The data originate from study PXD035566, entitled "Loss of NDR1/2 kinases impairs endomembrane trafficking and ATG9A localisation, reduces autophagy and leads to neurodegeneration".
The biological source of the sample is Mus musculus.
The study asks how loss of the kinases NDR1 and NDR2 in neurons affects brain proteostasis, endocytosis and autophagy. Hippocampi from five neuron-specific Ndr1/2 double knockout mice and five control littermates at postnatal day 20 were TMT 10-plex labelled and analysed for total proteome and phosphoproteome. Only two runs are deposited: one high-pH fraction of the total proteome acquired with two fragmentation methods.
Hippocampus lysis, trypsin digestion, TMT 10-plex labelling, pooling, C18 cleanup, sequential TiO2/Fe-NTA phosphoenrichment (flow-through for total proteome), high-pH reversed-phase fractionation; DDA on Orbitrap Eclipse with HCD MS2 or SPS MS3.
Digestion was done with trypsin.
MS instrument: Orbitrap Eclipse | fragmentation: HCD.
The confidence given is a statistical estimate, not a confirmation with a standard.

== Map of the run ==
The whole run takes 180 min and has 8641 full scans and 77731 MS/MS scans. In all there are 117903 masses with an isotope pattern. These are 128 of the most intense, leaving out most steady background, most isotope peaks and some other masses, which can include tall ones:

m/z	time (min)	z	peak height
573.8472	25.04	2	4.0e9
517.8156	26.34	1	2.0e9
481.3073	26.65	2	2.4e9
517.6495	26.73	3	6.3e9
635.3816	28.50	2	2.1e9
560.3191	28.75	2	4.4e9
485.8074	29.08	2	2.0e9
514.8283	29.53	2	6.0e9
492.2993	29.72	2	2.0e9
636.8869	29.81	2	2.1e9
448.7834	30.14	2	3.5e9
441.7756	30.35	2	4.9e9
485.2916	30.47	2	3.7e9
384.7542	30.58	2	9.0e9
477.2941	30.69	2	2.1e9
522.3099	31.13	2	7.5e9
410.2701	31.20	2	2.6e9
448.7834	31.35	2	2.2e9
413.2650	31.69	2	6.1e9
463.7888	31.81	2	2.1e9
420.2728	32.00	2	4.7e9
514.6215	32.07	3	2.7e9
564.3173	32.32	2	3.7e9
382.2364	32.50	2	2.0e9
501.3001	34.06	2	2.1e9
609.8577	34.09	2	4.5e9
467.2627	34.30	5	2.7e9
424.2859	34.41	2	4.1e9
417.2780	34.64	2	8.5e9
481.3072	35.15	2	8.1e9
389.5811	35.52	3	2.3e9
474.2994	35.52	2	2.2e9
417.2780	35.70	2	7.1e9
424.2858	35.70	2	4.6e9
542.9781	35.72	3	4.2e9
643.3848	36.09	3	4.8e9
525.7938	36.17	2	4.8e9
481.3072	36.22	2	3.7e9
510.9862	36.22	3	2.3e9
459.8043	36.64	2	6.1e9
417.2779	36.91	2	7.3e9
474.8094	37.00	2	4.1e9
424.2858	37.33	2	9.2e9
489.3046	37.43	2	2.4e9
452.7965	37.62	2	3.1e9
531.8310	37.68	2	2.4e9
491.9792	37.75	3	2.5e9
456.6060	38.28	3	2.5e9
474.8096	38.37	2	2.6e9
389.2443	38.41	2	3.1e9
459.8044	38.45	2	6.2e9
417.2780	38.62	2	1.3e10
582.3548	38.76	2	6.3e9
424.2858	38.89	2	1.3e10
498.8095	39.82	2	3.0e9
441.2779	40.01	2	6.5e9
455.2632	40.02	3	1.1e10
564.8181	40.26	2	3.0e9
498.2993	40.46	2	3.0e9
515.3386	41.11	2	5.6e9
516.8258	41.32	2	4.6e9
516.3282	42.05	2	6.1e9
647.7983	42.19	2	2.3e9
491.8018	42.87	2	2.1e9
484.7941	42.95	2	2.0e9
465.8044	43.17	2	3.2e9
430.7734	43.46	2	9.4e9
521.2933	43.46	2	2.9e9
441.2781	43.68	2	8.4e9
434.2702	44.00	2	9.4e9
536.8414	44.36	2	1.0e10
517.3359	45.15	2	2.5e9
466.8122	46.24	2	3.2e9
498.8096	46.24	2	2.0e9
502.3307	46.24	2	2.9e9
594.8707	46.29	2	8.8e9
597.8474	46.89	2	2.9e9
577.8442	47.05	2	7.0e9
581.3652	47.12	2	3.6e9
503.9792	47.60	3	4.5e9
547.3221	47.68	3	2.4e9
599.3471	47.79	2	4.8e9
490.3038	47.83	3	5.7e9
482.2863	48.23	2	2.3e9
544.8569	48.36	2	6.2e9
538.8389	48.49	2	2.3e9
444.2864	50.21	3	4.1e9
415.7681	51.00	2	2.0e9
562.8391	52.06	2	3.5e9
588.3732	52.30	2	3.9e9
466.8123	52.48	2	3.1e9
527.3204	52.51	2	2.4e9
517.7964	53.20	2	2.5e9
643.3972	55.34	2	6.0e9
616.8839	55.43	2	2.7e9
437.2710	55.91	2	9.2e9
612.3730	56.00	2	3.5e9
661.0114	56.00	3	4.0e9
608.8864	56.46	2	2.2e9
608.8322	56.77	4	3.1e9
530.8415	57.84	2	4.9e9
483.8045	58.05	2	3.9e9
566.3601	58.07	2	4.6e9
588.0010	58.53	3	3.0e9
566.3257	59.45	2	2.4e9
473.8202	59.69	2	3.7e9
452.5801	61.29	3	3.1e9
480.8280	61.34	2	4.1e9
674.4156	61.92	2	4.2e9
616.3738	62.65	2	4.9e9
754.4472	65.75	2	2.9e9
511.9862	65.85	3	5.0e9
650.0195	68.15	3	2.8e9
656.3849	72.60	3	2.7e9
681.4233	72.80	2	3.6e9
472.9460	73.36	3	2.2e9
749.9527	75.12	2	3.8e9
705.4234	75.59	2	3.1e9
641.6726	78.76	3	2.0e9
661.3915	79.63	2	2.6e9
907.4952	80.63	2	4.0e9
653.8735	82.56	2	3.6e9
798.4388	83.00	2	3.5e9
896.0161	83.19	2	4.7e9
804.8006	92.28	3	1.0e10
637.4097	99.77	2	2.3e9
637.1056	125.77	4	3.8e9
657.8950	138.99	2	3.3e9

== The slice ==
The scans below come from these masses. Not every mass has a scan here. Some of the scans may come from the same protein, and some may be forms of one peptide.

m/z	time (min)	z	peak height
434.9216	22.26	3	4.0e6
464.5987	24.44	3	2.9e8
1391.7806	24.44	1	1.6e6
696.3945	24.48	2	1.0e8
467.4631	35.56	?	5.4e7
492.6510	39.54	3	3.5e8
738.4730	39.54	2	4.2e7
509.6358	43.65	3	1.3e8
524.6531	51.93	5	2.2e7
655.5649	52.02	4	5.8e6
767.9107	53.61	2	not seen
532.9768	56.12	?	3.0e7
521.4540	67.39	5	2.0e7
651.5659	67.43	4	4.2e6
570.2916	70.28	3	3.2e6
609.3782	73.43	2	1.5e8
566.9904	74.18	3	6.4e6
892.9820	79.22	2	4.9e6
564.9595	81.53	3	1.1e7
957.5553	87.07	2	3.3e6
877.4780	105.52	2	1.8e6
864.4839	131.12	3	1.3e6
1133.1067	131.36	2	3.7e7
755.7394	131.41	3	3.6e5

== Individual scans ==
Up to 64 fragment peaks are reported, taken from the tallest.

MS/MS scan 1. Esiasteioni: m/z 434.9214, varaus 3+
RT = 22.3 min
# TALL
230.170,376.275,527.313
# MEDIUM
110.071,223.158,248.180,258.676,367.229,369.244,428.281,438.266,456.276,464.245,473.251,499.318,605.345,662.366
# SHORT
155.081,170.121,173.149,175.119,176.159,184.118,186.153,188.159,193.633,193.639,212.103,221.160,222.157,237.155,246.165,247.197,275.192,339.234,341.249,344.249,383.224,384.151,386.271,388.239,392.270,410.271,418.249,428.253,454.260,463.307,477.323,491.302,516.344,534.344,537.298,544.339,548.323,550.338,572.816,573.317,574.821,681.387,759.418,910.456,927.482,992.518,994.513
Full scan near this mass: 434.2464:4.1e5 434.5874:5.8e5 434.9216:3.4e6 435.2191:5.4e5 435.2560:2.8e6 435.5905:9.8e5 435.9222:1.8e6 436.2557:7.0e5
Fragment ions:
376.275 y1
491.302 y2
548.323 y3
605.345 y4
662.366 y5
759.418 y6
386.271 b1
193.639 b1^2
237.155 b2^2
544.339 b3
927.482 b8
464.245 b8^2
456.276 b2-NH3
527.313 b3-NH3
681.387 b5-NH3
910.456 b8-NH3
516.344 a3
212.103 int. PGG
384.151 int. PGGGN(+0.98)
230.170 intact tag
Putative peptide: (+229.16)-RSAPGGGN(+0.98)K(+229.16)
Match probability: 0.99
Protein: Nucleophosmin (Npm1, Q61937)

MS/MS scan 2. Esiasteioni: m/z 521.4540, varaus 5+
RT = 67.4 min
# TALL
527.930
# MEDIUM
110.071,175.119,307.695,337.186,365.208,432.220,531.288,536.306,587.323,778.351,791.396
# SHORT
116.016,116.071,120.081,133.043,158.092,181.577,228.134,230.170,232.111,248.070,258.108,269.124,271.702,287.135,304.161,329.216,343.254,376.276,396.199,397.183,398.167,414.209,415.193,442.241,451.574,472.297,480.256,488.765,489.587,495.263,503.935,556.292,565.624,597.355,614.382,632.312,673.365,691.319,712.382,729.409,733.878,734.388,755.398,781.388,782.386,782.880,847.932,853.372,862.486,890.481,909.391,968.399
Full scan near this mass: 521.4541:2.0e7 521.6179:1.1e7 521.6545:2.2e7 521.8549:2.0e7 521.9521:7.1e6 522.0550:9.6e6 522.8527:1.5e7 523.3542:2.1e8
Fragment ions:
175.119 y1
304.161 y2
432.220 y3
531.288 y4
691.319 y5
778.351 y6
909.391 y7
614.382 b3
307.695 b3^2
729.409 b4
365.208 b4^2
451.574 b9^3
733.878 b10^2
489.587 b10^3
791.396 b11^2
527.930 b11^3
847.932 b12^2
565.624 b12^3
158.092 y1-NH3
287.135 y2-NH3
414.209 y3-H2O
415.193 y3-NH3
597.355 b3-NH3
712.382 b4-NH3
782.386 b11-H2O^2
782.880 b11-NH3^2
228.134 int. VQ
248.070 int. SC(+57.02)
258.108 int. QE
110.071 immonium H
133.043 immonium C(cam)
230.170 intact tag
Putative peptide: (+229.16)-RIDDGHRLC(+57.02)NDLMSC(+57.02)VQER
Match probability: 0.99
Protein: Protein kinase C and casein kinase substrate in neurons protein 1 (Pacsin1, Q61644)
Probably co-isolated: (+229.16)-IEDFGVHC(+57.02)K(+229.16) [z=3] - y1 376.276, b2 472.297, y2 536.306, b3 587.323, y3 673.365, b4 734.388, b6 890.481

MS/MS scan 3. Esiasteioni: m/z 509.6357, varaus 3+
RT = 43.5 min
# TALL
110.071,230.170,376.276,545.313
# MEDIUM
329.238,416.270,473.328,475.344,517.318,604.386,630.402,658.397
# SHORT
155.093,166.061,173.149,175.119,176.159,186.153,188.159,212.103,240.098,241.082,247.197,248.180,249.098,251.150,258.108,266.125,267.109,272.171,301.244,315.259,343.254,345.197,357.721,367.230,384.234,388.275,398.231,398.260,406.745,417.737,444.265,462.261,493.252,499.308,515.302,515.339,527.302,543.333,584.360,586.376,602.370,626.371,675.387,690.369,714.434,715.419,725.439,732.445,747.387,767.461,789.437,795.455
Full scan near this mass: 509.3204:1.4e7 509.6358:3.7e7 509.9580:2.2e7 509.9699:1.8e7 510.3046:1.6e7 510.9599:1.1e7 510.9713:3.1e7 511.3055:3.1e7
Fragment ions:
376.276 y1
475.344 y2
604.386 y3
732.445 y4
329.238 b1
416.270 b2
545.313 b3
658.397 b4
795.455 b5
398.231 b5^2
462.261 b6^2
586.376 y3-H2O
714.434 y4-H2O
715.419 y4-NH3
357.721 y4-H2O^2
398.260 b2-H2O
527.302 b3-H2O
301.244 a1
388.275 a2
517.318 a3
630.402 a4
767.461 a5
240.098 int. QE-H2O
251.150 int. LH
258.108 int. QE
266.125 int. HQ
110.071 immonium H
230.170 intact tag
Putative peptide: (+229.16)-VSELHQEVK(+229.16)
Match probability: 0.99
Protein: Protein kinase C and casein kinase substrate in neurons protein 1 (Pacsin1, Q61644)

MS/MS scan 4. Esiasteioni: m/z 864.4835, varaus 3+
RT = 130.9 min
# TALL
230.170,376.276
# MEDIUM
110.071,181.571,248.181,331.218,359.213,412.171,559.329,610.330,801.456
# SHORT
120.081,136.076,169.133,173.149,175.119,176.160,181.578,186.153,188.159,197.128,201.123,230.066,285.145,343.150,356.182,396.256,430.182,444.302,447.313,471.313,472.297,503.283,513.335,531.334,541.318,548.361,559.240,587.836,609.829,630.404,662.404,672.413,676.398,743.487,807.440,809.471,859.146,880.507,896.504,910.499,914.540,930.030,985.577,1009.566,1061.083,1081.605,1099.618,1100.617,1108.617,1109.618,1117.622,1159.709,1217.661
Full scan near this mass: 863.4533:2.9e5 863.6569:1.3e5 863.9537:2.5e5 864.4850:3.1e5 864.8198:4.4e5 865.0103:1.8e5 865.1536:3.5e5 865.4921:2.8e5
Fragment ions:
376.276 y1
447.313 y2
548.361 y3
662.404 y4
809.471 y5
880.507 y6
1108.617 y8
359.213 b1
472.297 b2
559.329 b3
672.413 b4
801.456 b5
914.540 b6
985.577 b7
1099.618 b8
541.318 b3-H2O
1081.605 b8-H2O
676.398 b10-NH3^2
331.218 a1
444.302 a2
531.334 a3
120.081 immonium F
230.170 intact tag
1100.617 b8 13C
1109.618 y8 13C
Putative peptide: (+229.16)-ELSIELANIRDEVAFNTAK(+229.16)
Match probability: 0.99
Protein: Microtubule-associated tumor suppressor candidate 2 homolog (Mtus2, Q3UHD3)

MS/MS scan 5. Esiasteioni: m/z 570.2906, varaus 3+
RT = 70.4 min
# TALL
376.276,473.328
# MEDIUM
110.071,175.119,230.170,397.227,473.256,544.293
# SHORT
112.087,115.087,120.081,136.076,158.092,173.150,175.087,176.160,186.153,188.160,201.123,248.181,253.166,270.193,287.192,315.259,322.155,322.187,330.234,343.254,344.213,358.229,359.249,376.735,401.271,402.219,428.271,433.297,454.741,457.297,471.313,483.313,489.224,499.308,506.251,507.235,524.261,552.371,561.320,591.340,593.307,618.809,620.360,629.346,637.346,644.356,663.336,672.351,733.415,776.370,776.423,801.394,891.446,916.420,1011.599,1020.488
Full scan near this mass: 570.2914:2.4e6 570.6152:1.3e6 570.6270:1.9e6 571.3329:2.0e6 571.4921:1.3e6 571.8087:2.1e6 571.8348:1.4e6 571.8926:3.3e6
Fragment ions:
175.119 y1
322.187 y2
524.261 y3
397.227 y5^2
454.741 y6^2
618.809 y9^2
287.192 b1
358.229 b2
473.256 b3
544.293 b4
672.351 b5
801.394 b6
916.420 b7
593.307 b9^2
158.092 y1-NH3
506.251 y3-H2O
507.235 y3-NH3
663.336 y4-NH3
776.423 y5-NH3
891.446 y6-NH3
1020.488 y7-NH3
330.234 a2
644.356 a5
112.087 immonium R-NH3
120.081 immonium F
230.170 intact tag
Putative peptide: (+229.16)-GADAQEDLRW(+15.99)FR
Match probability: 0.90
Protein: Protein kinase C and casein kinase substrate in neurons protein 1 (Pacsin1, Q61644)

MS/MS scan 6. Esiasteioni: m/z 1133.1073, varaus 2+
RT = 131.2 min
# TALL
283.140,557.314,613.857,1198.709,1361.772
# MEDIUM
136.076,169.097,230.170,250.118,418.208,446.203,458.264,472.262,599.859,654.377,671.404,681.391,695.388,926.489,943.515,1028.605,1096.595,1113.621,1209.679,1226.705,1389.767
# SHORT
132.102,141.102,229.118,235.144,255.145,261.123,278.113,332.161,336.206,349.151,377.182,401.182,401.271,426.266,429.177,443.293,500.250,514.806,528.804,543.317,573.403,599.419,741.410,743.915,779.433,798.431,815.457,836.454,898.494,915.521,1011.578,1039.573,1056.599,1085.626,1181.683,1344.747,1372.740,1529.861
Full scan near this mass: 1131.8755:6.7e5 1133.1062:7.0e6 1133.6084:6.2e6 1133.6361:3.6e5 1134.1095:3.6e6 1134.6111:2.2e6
Fragment ions:
132.102 y1
443.293 b2
671.404 b4
815.457 b6
943.515 b7
1056.599 b8
1113.621 b9
557.314 b9^2
1226.705 b10
613.857 b10^2
1389.767 b11
695.388 b11^2
743.915 b12^2
779.433 b13^2
836.454 b14^2
426.266 b2-NH3
654.377 b4-NH3
741.410 b5-NH3
798.431 b6-NH3
926.489 b7-NH3
1039.573 b8-NH3
1096.595 b9-NH3
1209.679 b10-NH3
1372.740 b11-NH3
915.521 a7
1028.605 a8
1085.626 a9
1198.709 a10
1361.772 a11
141.102 int. PA-CO
169.097 int. PA
229.118 int. LD
250.118 int. NY-CO
261.123 int. YP
278.113 int. NY
283.140 int. PAN
332.161 int. YPA
349.151 int. ANY
377.182 int. NYV
446.203 int. YPAN
136.076 immonium Y
230.170 intact tag
Putative peptide: (+229.16)-GRLDSGQLGLYPANYVEAI
Match probability: 0.99
Protein: Protein kinase C and casein kinase substrate in neurons protein 1 (Pacsin1, Q61644)

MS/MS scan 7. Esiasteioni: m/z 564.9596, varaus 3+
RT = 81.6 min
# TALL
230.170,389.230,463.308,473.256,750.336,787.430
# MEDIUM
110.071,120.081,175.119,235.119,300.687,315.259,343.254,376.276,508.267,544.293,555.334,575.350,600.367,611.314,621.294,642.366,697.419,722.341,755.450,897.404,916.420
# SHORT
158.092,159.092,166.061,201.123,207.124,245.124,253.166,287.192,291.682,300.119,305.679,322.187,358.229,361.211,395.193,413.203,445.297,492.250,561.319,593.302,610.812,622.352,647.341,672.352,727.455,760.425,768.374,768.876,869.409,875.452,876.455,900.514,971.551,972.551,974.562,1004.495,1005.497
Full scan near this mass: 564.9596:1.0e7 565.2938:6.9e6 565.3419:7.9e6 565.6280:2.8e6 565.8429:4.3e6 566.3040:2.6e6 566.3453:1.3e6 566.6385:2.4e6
Compared with scan 5, the neutral mass is about 15.99 Da lighter. Shared peaks include scan 5's b2, b3, b4, b5, b7, b9^2, y1 and y2. Shifted by that mass, divided by the ion's charge: that scan's y3 to 508.267, y5^2 to 389.230, y9^2 to 610.812.
Fragment ions:
175.119 y1
322.187 y2
508.267 y3
389.230 y5^2
610.812 y9^2
287.192 b1
358.229 b2
473.256 b3
544.293 b4
672.352 b5
916.420 b7
593.302 b9^2
158.092 y1-NH3
647.341 y4-NH3
760.425 y5-NH3
875.452 y6-NH3
1004.495 y7-NH3
120.081 immonium F
159.092 immonium W
230.170 intact tag
611.314 y9^2 13C
876.455 y6-NH3 13C
1005.497 y7-NH3 13C
Putative peptide: (+229.16)-GADAQEDLRWFR
Match probability: 0.99
Protein: Protein kinase C and casein kinase substrate in neurons protein 1 (Pacsin1, Q61644)
Probably co-isolated: (+229.16)-MMEEFVPHSK(+229.16) [z=3] - y1 376.276, y2 463.308, b2 492.250, y3 600.367, b3 621.294, y4 697.419, b4 750.336, b5 897.404

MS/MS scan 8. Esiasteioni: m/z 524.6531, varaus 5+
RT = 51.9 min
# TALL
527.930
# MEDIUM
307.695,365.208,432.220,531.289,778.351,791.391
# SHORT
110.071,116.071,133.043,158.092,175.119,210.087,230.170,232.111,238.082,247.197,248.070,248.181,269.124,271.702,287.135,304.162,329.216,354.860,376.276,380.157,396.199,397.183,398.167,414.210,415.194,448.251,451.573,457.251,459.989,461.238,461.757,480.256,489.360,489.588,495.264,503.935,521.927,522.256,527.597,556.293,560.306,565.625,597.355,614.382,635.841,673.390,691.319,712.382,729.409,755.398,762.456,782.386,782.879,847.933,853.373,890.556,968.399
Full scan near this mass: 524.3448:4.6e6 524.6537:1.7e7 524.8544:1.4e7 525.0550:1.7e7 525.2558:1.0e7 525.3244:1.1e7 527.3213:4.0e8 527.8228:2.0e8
Compared with scan 2, this peptide measures about 16.00 Da heavier. Recurring here: scan 2's b12^2, b12^3, y1, y2, y3, y4, y5 and y6.
Fragment ions:
175.119 y1
304.162 y2
432.220 y3
531.289 y4
691.319 y5
778.351 y6
614.382 b3
307.695 b3^2
729.409 b4
365.208 b4^2
451.573 b9^3
489.588 b10^3
791.391 b11^2
527.930 b11^3
847.933 b12^2
565.625 b12^3
158.092 y1-NH3
287.135 y2-NH3
414.210 y3-H2O
415.194 y3-NH3
597.355 b3-NH3
712.382 b4-NH3
782.386 b11-H2O^2
782.879 b11-NH3^2
248.070 int. SC(+57.02)
110.071 immonium H
133.043 immonium C(cam)
230.170 intact tag
Putative peptide: (+229.16)-RIDDGHRLC(+57.02)NDLM(+15.99)SC(+57.02)VQER
Match probability: 0.99
Protein: Protein kinase C and casein kinase substrate in neurons protein 1 (Pacsin1, Q61644)

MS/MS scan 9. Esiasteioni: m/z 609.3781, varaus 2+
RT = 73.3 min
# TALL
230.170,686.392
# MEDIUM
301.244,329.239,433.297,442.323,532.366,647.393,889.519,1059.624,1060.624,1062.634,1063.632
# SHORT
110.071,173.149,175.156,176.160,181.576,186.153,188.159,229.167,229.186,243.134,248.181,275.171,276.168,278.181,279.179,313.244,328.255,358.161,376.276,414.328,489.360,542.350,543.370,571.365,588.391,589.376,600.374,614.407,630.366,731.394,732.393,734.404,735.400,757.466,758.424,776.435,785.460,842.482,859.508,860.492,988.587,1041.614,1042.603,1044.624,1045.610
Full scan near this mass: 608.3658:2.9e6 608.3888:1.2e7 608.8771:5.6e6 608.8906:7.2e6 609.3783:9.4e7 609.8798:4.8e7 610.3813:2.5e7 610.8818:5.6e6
Fragment ions:
376.276 y1
433.297 y2
532.366 y3
647.393 y4
776.435 y5
889.519 y6
329.239 b1
442.323 b2
571.365 b3
686.392 b4
785.460 b5
842.482 b6
630.366 y4-NH3
758.424 y5-H2O
301.244 a1
414.328 a2
543.370 a3
757.466 a5
600.374 p-H2O^2
243.134 int. LE
358.161 int. LED
230.170 intact tag
Putative peptide: (+229.16)-VLEDVGK(+229.16)
Match probability: 0.99
Protein: Protein kinase C and casein kinase substrate in neurons protein 1 (Pacsin1, Q61644)

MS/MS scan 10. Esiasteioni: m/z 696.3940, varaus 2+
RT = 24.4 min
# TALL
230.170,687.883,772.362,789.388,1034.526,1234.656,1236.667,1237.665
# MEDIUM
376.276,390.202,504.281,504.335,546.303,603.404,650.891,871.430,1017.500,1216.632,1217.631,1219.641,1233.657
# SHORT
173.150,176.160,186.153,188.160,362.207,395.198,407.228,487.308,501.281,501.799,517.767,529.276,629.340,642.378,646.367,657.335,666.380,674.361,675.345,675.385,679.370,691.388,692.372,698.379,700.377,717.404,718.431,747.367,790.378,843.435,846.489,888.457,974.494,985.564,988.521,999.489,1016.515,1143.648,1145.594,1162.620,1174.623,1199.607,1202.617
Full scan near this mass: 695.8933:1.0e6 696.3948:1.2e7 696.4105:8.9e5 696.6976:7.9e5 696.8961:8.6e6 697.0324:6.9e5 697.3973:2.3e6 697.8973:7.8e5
Fragment ions:
376.276 y1
504.335 y2
603.404 y3
718.431 y4
846.489 y5
501.799 y6^2
390.202 b1
546.303 b2
674.361 b3
789.388 b4
395.198 b4^2
888.457 b5
1016.515 b6
487.308 y2-NH3
985.564 y6-NH3
529.276 b2-NH3
657.335 b3-NH3
772.362 b4-NH3
871.430 b5-NH3
999.489 b6-NH3
362.207 a1
646.367 a3
988.521 a6
687.883 p-NH3^2
230.170 intact tag
Putative peptide: (+229.16)-C(+57.02)RQDVQK(+229.16)
Match probability: 0.99
Protein: Protein kinase C and casein kinase substrate in neurons protein 1 (Pacsin1, Q61644)

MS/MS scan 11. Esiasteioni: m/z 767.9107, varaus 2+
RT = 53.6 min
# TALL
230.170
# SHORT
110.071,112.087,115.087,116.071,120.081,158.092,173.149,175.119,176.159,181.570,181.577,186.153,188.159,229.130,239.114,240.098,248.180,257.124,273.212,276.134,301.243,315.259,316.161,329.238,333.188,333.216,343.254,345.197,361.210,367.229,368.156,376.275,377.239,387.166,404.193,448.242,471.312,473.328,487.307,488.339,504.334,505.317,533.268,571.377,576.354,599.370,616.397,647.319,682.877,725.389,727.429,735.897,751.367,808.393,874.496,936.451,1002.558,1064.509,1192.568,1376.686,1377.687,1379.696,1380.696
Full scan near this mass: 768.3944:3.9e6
Fragment ions:
175.119 y1
333.188 y3
533.268 y5
808.393 y7
936.451 y8
1064.509 y9
1192.568 y10
343.254 b1
471.312 b2
599.370 b3
727.429 b4
874.496 b5
1002.558 b6
158.092 y1-NH3
229.130 y2-NH3
316.161 y3-NH3
315.259 a1
571.377 a3
404.193 int. QQF
112.087 immonium R-NH3
120.081 immonium F
230.170 intact tag
Putative peptide: (+229.16)-LQQQFQAESAR
Match probability: 0.99
Protein: Microtubule-associated tumor suppressor candidate 2 homolog (Mtus2, Q3UHD3)

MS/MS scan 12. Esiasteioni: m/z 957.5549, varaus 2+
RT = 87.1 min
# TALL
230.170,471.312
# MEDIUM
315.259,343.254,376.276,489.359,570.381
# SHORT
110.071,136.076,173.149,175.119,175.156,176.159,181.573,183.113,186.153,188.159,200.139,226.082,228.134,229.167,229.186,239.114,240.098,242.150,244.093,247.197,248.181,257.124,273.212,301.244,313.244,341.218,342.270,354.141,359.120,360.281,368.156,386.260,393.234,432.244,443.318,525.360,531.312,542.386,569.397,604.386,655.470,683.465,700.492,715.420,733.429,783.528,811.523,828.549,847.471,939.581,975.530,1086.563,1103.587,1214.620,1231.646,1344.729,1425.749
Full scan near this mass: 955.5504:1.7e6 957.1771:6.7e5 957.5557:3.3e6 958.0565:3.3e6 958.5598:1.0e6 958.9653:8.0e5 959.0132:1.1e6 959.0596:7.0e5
Fragment ions:
376.276 y1
489.359 y2
604.386 y3
733.429 y4
847.471 y5
975.530 y6
1103.587 y7
1231.646 y8
1344.729 y9
343.254 b1
471.312 b2
570.381 b3
683.465 b4
811.523 b5
939.581 b6
1425.749 b10
715.420 y4-H2O
1086.563 y7-NH3
1214.620 y8-NH3
315.259 a1
443.318 a2
542.386 a3
655.470 a4
783.528 a5
200.139 int. QV-CO
226.082 int. NE-H2O
228.134 int. QV
242.150 int. LQ
244.093 int. NE
257.124 int. QQ
341.218 int. QVL
359.120 int. NED
230.170 intact tag
Putative peptide: (+229.16)-IQVLQQQNEDLK(+229.16)
Match probability: 0.99
Protein: Microtubule-associated tumor suppressor candidate 2 homolog (Mtus2, Q3UHD3)

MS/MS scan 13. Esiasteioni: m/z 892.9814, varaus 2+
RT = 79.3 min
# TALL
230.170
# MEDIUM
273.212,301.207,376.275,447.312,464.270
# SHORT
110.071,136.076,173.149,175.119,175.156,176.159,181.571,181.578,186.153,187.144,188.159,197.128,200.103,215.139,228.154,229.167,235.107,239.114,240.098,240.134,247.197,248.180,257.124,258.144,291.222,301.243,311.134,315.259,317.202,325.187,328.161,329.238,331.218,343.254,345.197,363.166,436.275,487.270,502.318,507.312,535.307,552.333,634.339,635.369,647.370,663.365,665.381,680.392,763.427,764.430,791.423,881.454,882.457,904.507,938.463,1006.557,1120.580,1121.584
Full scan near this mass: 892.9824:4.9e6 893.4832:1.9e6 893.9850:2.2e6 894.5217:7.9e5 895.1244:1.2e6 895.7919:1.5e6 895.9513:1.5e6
Fragment ions:
376.275 y1
447.312 y2
665.381 y3
881.454 y5
301.207 b1
464.270 b2
535.307 b3
663.365 b4
791.423 b5
904.507 b6
1120.580 b8
647.370 y3-H2O
273.212 a1
436.275 a2
507.312 a3
635.369 a4
763.427 a5
187.144 int. LT-CO
197.128 int. LT-H2O
200.103 int. AQ
215.139 int. LT
235.107 int. YA
257.124 int. QQ
328.161 int. AQQ
363.166 int. YAQ
136.076 immonium Y
230.170 intact tag
882.457 y5 13C
Putative peptide: (+229.16)-AYAQQLTDW(+31.99)AK(+229.16)
Match probability: 0.90
Protein: Protein kinase C and casein kinase substrate in neurons protein 1 (Pacsin1, Q61644)

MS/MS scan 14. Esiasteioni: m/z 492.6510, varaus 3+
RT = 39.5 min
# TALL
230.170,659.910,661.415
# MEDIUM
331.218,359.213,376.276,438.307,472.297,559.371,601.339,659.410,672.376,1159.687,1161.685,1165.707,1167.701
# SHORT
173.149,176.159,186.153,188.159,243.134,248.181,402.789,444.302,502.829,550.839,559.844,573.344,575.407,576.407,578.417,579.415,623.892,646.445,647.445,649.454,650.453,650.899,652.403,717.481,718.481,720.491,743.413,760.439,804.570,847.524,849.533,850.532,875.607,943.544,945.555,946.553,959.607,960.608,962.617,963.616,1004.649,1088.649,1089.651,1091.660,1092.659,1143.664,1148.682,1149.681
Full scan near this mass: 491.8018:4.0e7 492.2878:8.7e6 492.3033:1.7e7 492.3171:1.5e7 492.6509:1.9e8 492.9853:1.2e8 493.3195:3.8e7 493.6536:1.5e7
Fragment ions:
376.276 y1
804.570 y3
402.789 y3^2
875.607 y4
438.307 y4^2
1004.649 y5
502.829 y5^2
559.371 y6^2
359.213 b1
472.297 b2
601.339 b3
672.376 b4
743.413 b5
550.839 b6^2
331.218 a1
444.302 a2
573.344 a3
230.170 intact tag
Putative peptide: (+229.16)-ELEAAK(+229.16)K(+229.16)
Match probability: 0.99
Protein: Protein kinase C and casein kinase substrate in neurons protein 1 (Pacsin1, Q61644) (or a close relative)

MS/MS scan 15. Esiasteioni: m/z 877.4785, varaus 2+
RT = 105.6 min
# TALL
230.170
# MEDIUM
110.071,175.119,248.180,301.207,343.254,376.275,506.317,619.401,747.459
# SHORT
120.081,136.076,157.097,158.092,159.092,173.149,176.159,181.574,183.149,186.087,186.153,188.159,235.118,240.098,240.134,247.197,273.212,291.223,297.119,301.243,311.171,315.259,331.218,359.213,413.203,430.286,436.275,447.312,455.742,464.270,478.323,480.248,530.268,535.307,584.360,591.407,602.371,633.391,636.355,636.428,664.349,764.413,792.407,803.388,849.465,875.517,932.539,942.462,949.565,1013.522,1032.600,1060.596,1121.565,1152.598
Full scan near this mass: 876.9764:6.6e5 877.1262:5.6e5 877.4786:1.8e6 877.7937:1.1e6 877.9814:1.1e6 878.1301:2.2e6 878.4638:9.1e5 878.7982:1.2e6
Compared with scan 13, this peptide measures about 31.01 Da lighter. Recurring here: scan 13's b1, b2, b3, y1 and y2.
Fragment ions:
376.275 y1
447.312 y2
633.391 y3
849.465 y5
301.207 b1
464.270 b2
535.307 b3
664.349 b4
792.407 b5
1121.565 b8
430.286 y2-NH3
273.212 a1
436.275 a2
636.355 a4
764.413 a5
136.076 immonium Y
159.092 immonium W
230.170 intact tag
Putative peptide: (+229.16)-AYAQ(+0.98)QLTDWAK(+229.16)
Match probability: 0.95
Protein: Protein kinase C and casein kinase substrate in neurons protein 1 (Pacsin1, Q61644)

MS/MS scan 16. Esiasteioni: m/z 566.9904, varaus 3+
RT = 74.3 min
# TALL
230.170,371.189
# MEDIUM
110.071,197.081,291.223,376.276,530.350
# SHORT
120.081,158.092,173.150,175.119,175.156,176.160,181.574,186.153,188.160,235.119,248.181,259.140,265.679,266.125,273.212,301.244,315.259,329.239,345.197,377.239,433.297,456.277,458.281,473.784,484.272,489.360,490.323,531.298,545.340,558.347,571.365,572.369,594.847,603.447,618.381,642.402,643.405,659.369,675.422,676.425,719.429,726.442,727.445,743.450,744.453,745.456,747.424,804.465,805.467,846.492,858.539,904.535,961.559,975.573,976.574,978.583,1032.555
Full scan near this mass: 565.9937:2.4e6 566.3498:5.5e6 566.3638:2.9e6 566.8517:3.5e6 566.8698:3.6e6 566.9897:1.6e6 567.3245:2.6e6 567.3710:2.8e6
Fragment ions:
376.276 y1
433.297 y2
530.350 y3
265.679 y3^2
377.239 b1
490.323 b2
618.381 b3
747.424 b4
846.492 b5
1032.555 b7
719.429 a4
371.189 int. LQE
110.071 immonium H
120.081 immonium F
230.170 intact tag
Putative peptide: (+229.16)-FLQEVADHPGK(+229.16)
Match probability: 0.99
Protein: Microtubule-associated tumor suppressor candidate 2 homolog (Mtus2, Q3UHD3)

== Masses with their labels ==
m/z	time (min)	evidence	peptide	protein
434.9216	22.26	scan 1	(+229.16)-RSAPGGGN(+0.98)K(+229.16)	Npm1
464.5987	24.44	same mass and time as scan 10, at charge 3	(+229.16)-C(+57.02)RQDVQK(+229.16)	Pacsin1
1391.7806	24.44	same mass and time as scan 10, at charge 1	(+229.16)-C(+57.02)RQDVQK(+229.16)	Pacsin1
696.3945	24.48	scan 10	(+229.16)-C(+57.02)RQDVQK(+229.16)	Pacsin1
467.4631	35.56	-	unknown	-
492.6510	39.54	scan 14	(+229.16)-ELEAAK(+229.16)K(+229.16)	Pacsin1 (or a close relative)
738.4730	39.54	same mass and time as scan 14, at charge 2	(+229.16)-ELEAAK(+229.16)K(+229.16)	Pacsin1 (or a close relative)
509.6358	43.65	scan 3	(+229.16)-VSELHQEVK(+229.16)	Pacsin1
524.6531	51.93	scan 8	(+229.16)-RIDDGHRLC(+57.02)NDLM(+15.99)SC(+57.02)VQER	Pacsin1
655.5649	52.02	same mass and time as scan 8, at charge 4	(+229.16)-RIDDGHRLC(+57.02)NDLM(+15.99)SC(+57.02)VQER	Pacsin1
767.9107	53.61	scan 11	(+229.16)-LQQQFQAESAR	Mtus2
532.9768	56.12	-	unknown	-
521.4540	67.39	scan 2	(+229.16)-RIDDGHRLC(+57.02)NDLMSC(+57.02)VQER	Pacsin1
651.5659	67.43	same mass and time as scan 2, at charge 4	(+229.16)-RIDDGHRLC(+57.02)NDLMSC(+57.02)VQER	Pacsin1
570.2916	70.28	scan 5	(+229.16)-GADAQEDLRW(+15.99)FR	Pacsin1
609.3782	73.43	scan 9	(+229.16)-VLEDVGK(+229.16)	Pacsin1
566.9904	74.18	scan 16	(+229.16)-FLQEVADHPGK(+229.16)	Mtus2
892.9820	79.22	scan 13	(+229.16)-AYAQQLTDW(+31.99)AK(+229.16)	Pacsin1
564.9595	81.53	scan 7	(+229.16)-GADAQEDLRWFR	Pacsin1
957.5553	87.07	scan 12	(+229.16)-IQVLQQQNEDLK(+229.16)	Mtus2
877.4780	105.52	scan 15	(+229.16)-AYAQ(+0.98)QLTDWAK(+229.16)	Pacsin1
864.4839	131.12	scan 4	(+229.16)-ELSIELANIRDEVAFNTAK(+229.16)	Mtus2
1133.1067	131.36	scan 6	(+229.16)-GRLDSGQLGLYPANYVEAI	Pacsin1
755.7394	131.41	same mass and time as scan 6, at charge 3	(+229.16)-GRLDSGQLGLYPANYVEAI	Pacsin1

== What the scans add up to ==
- Scans 2, 3, 5, 6, 7, 8, 9, 10, 13, 14 and 15: 8 peptides of Protein kinase C and casein kinase substrate in neurons protein 1 (Pacsin1, Q61644). These scans cover residues 28-46, 52-62, 91-99, 149-155, 195-201, 209-215, 274-285 and 423-441 of its 441 residues. 1 of the peptides could also come from a close relative.
- Scans 4, 11, 12 and 16: 4 peptides of Microtubule-associated tumor suppressor candidate 2 homolog (Mtus2, Q3UHD3). These scans cover residues 717-727, 1033-1051, 1088-1098 and 1261-1272 of its 1353 residues.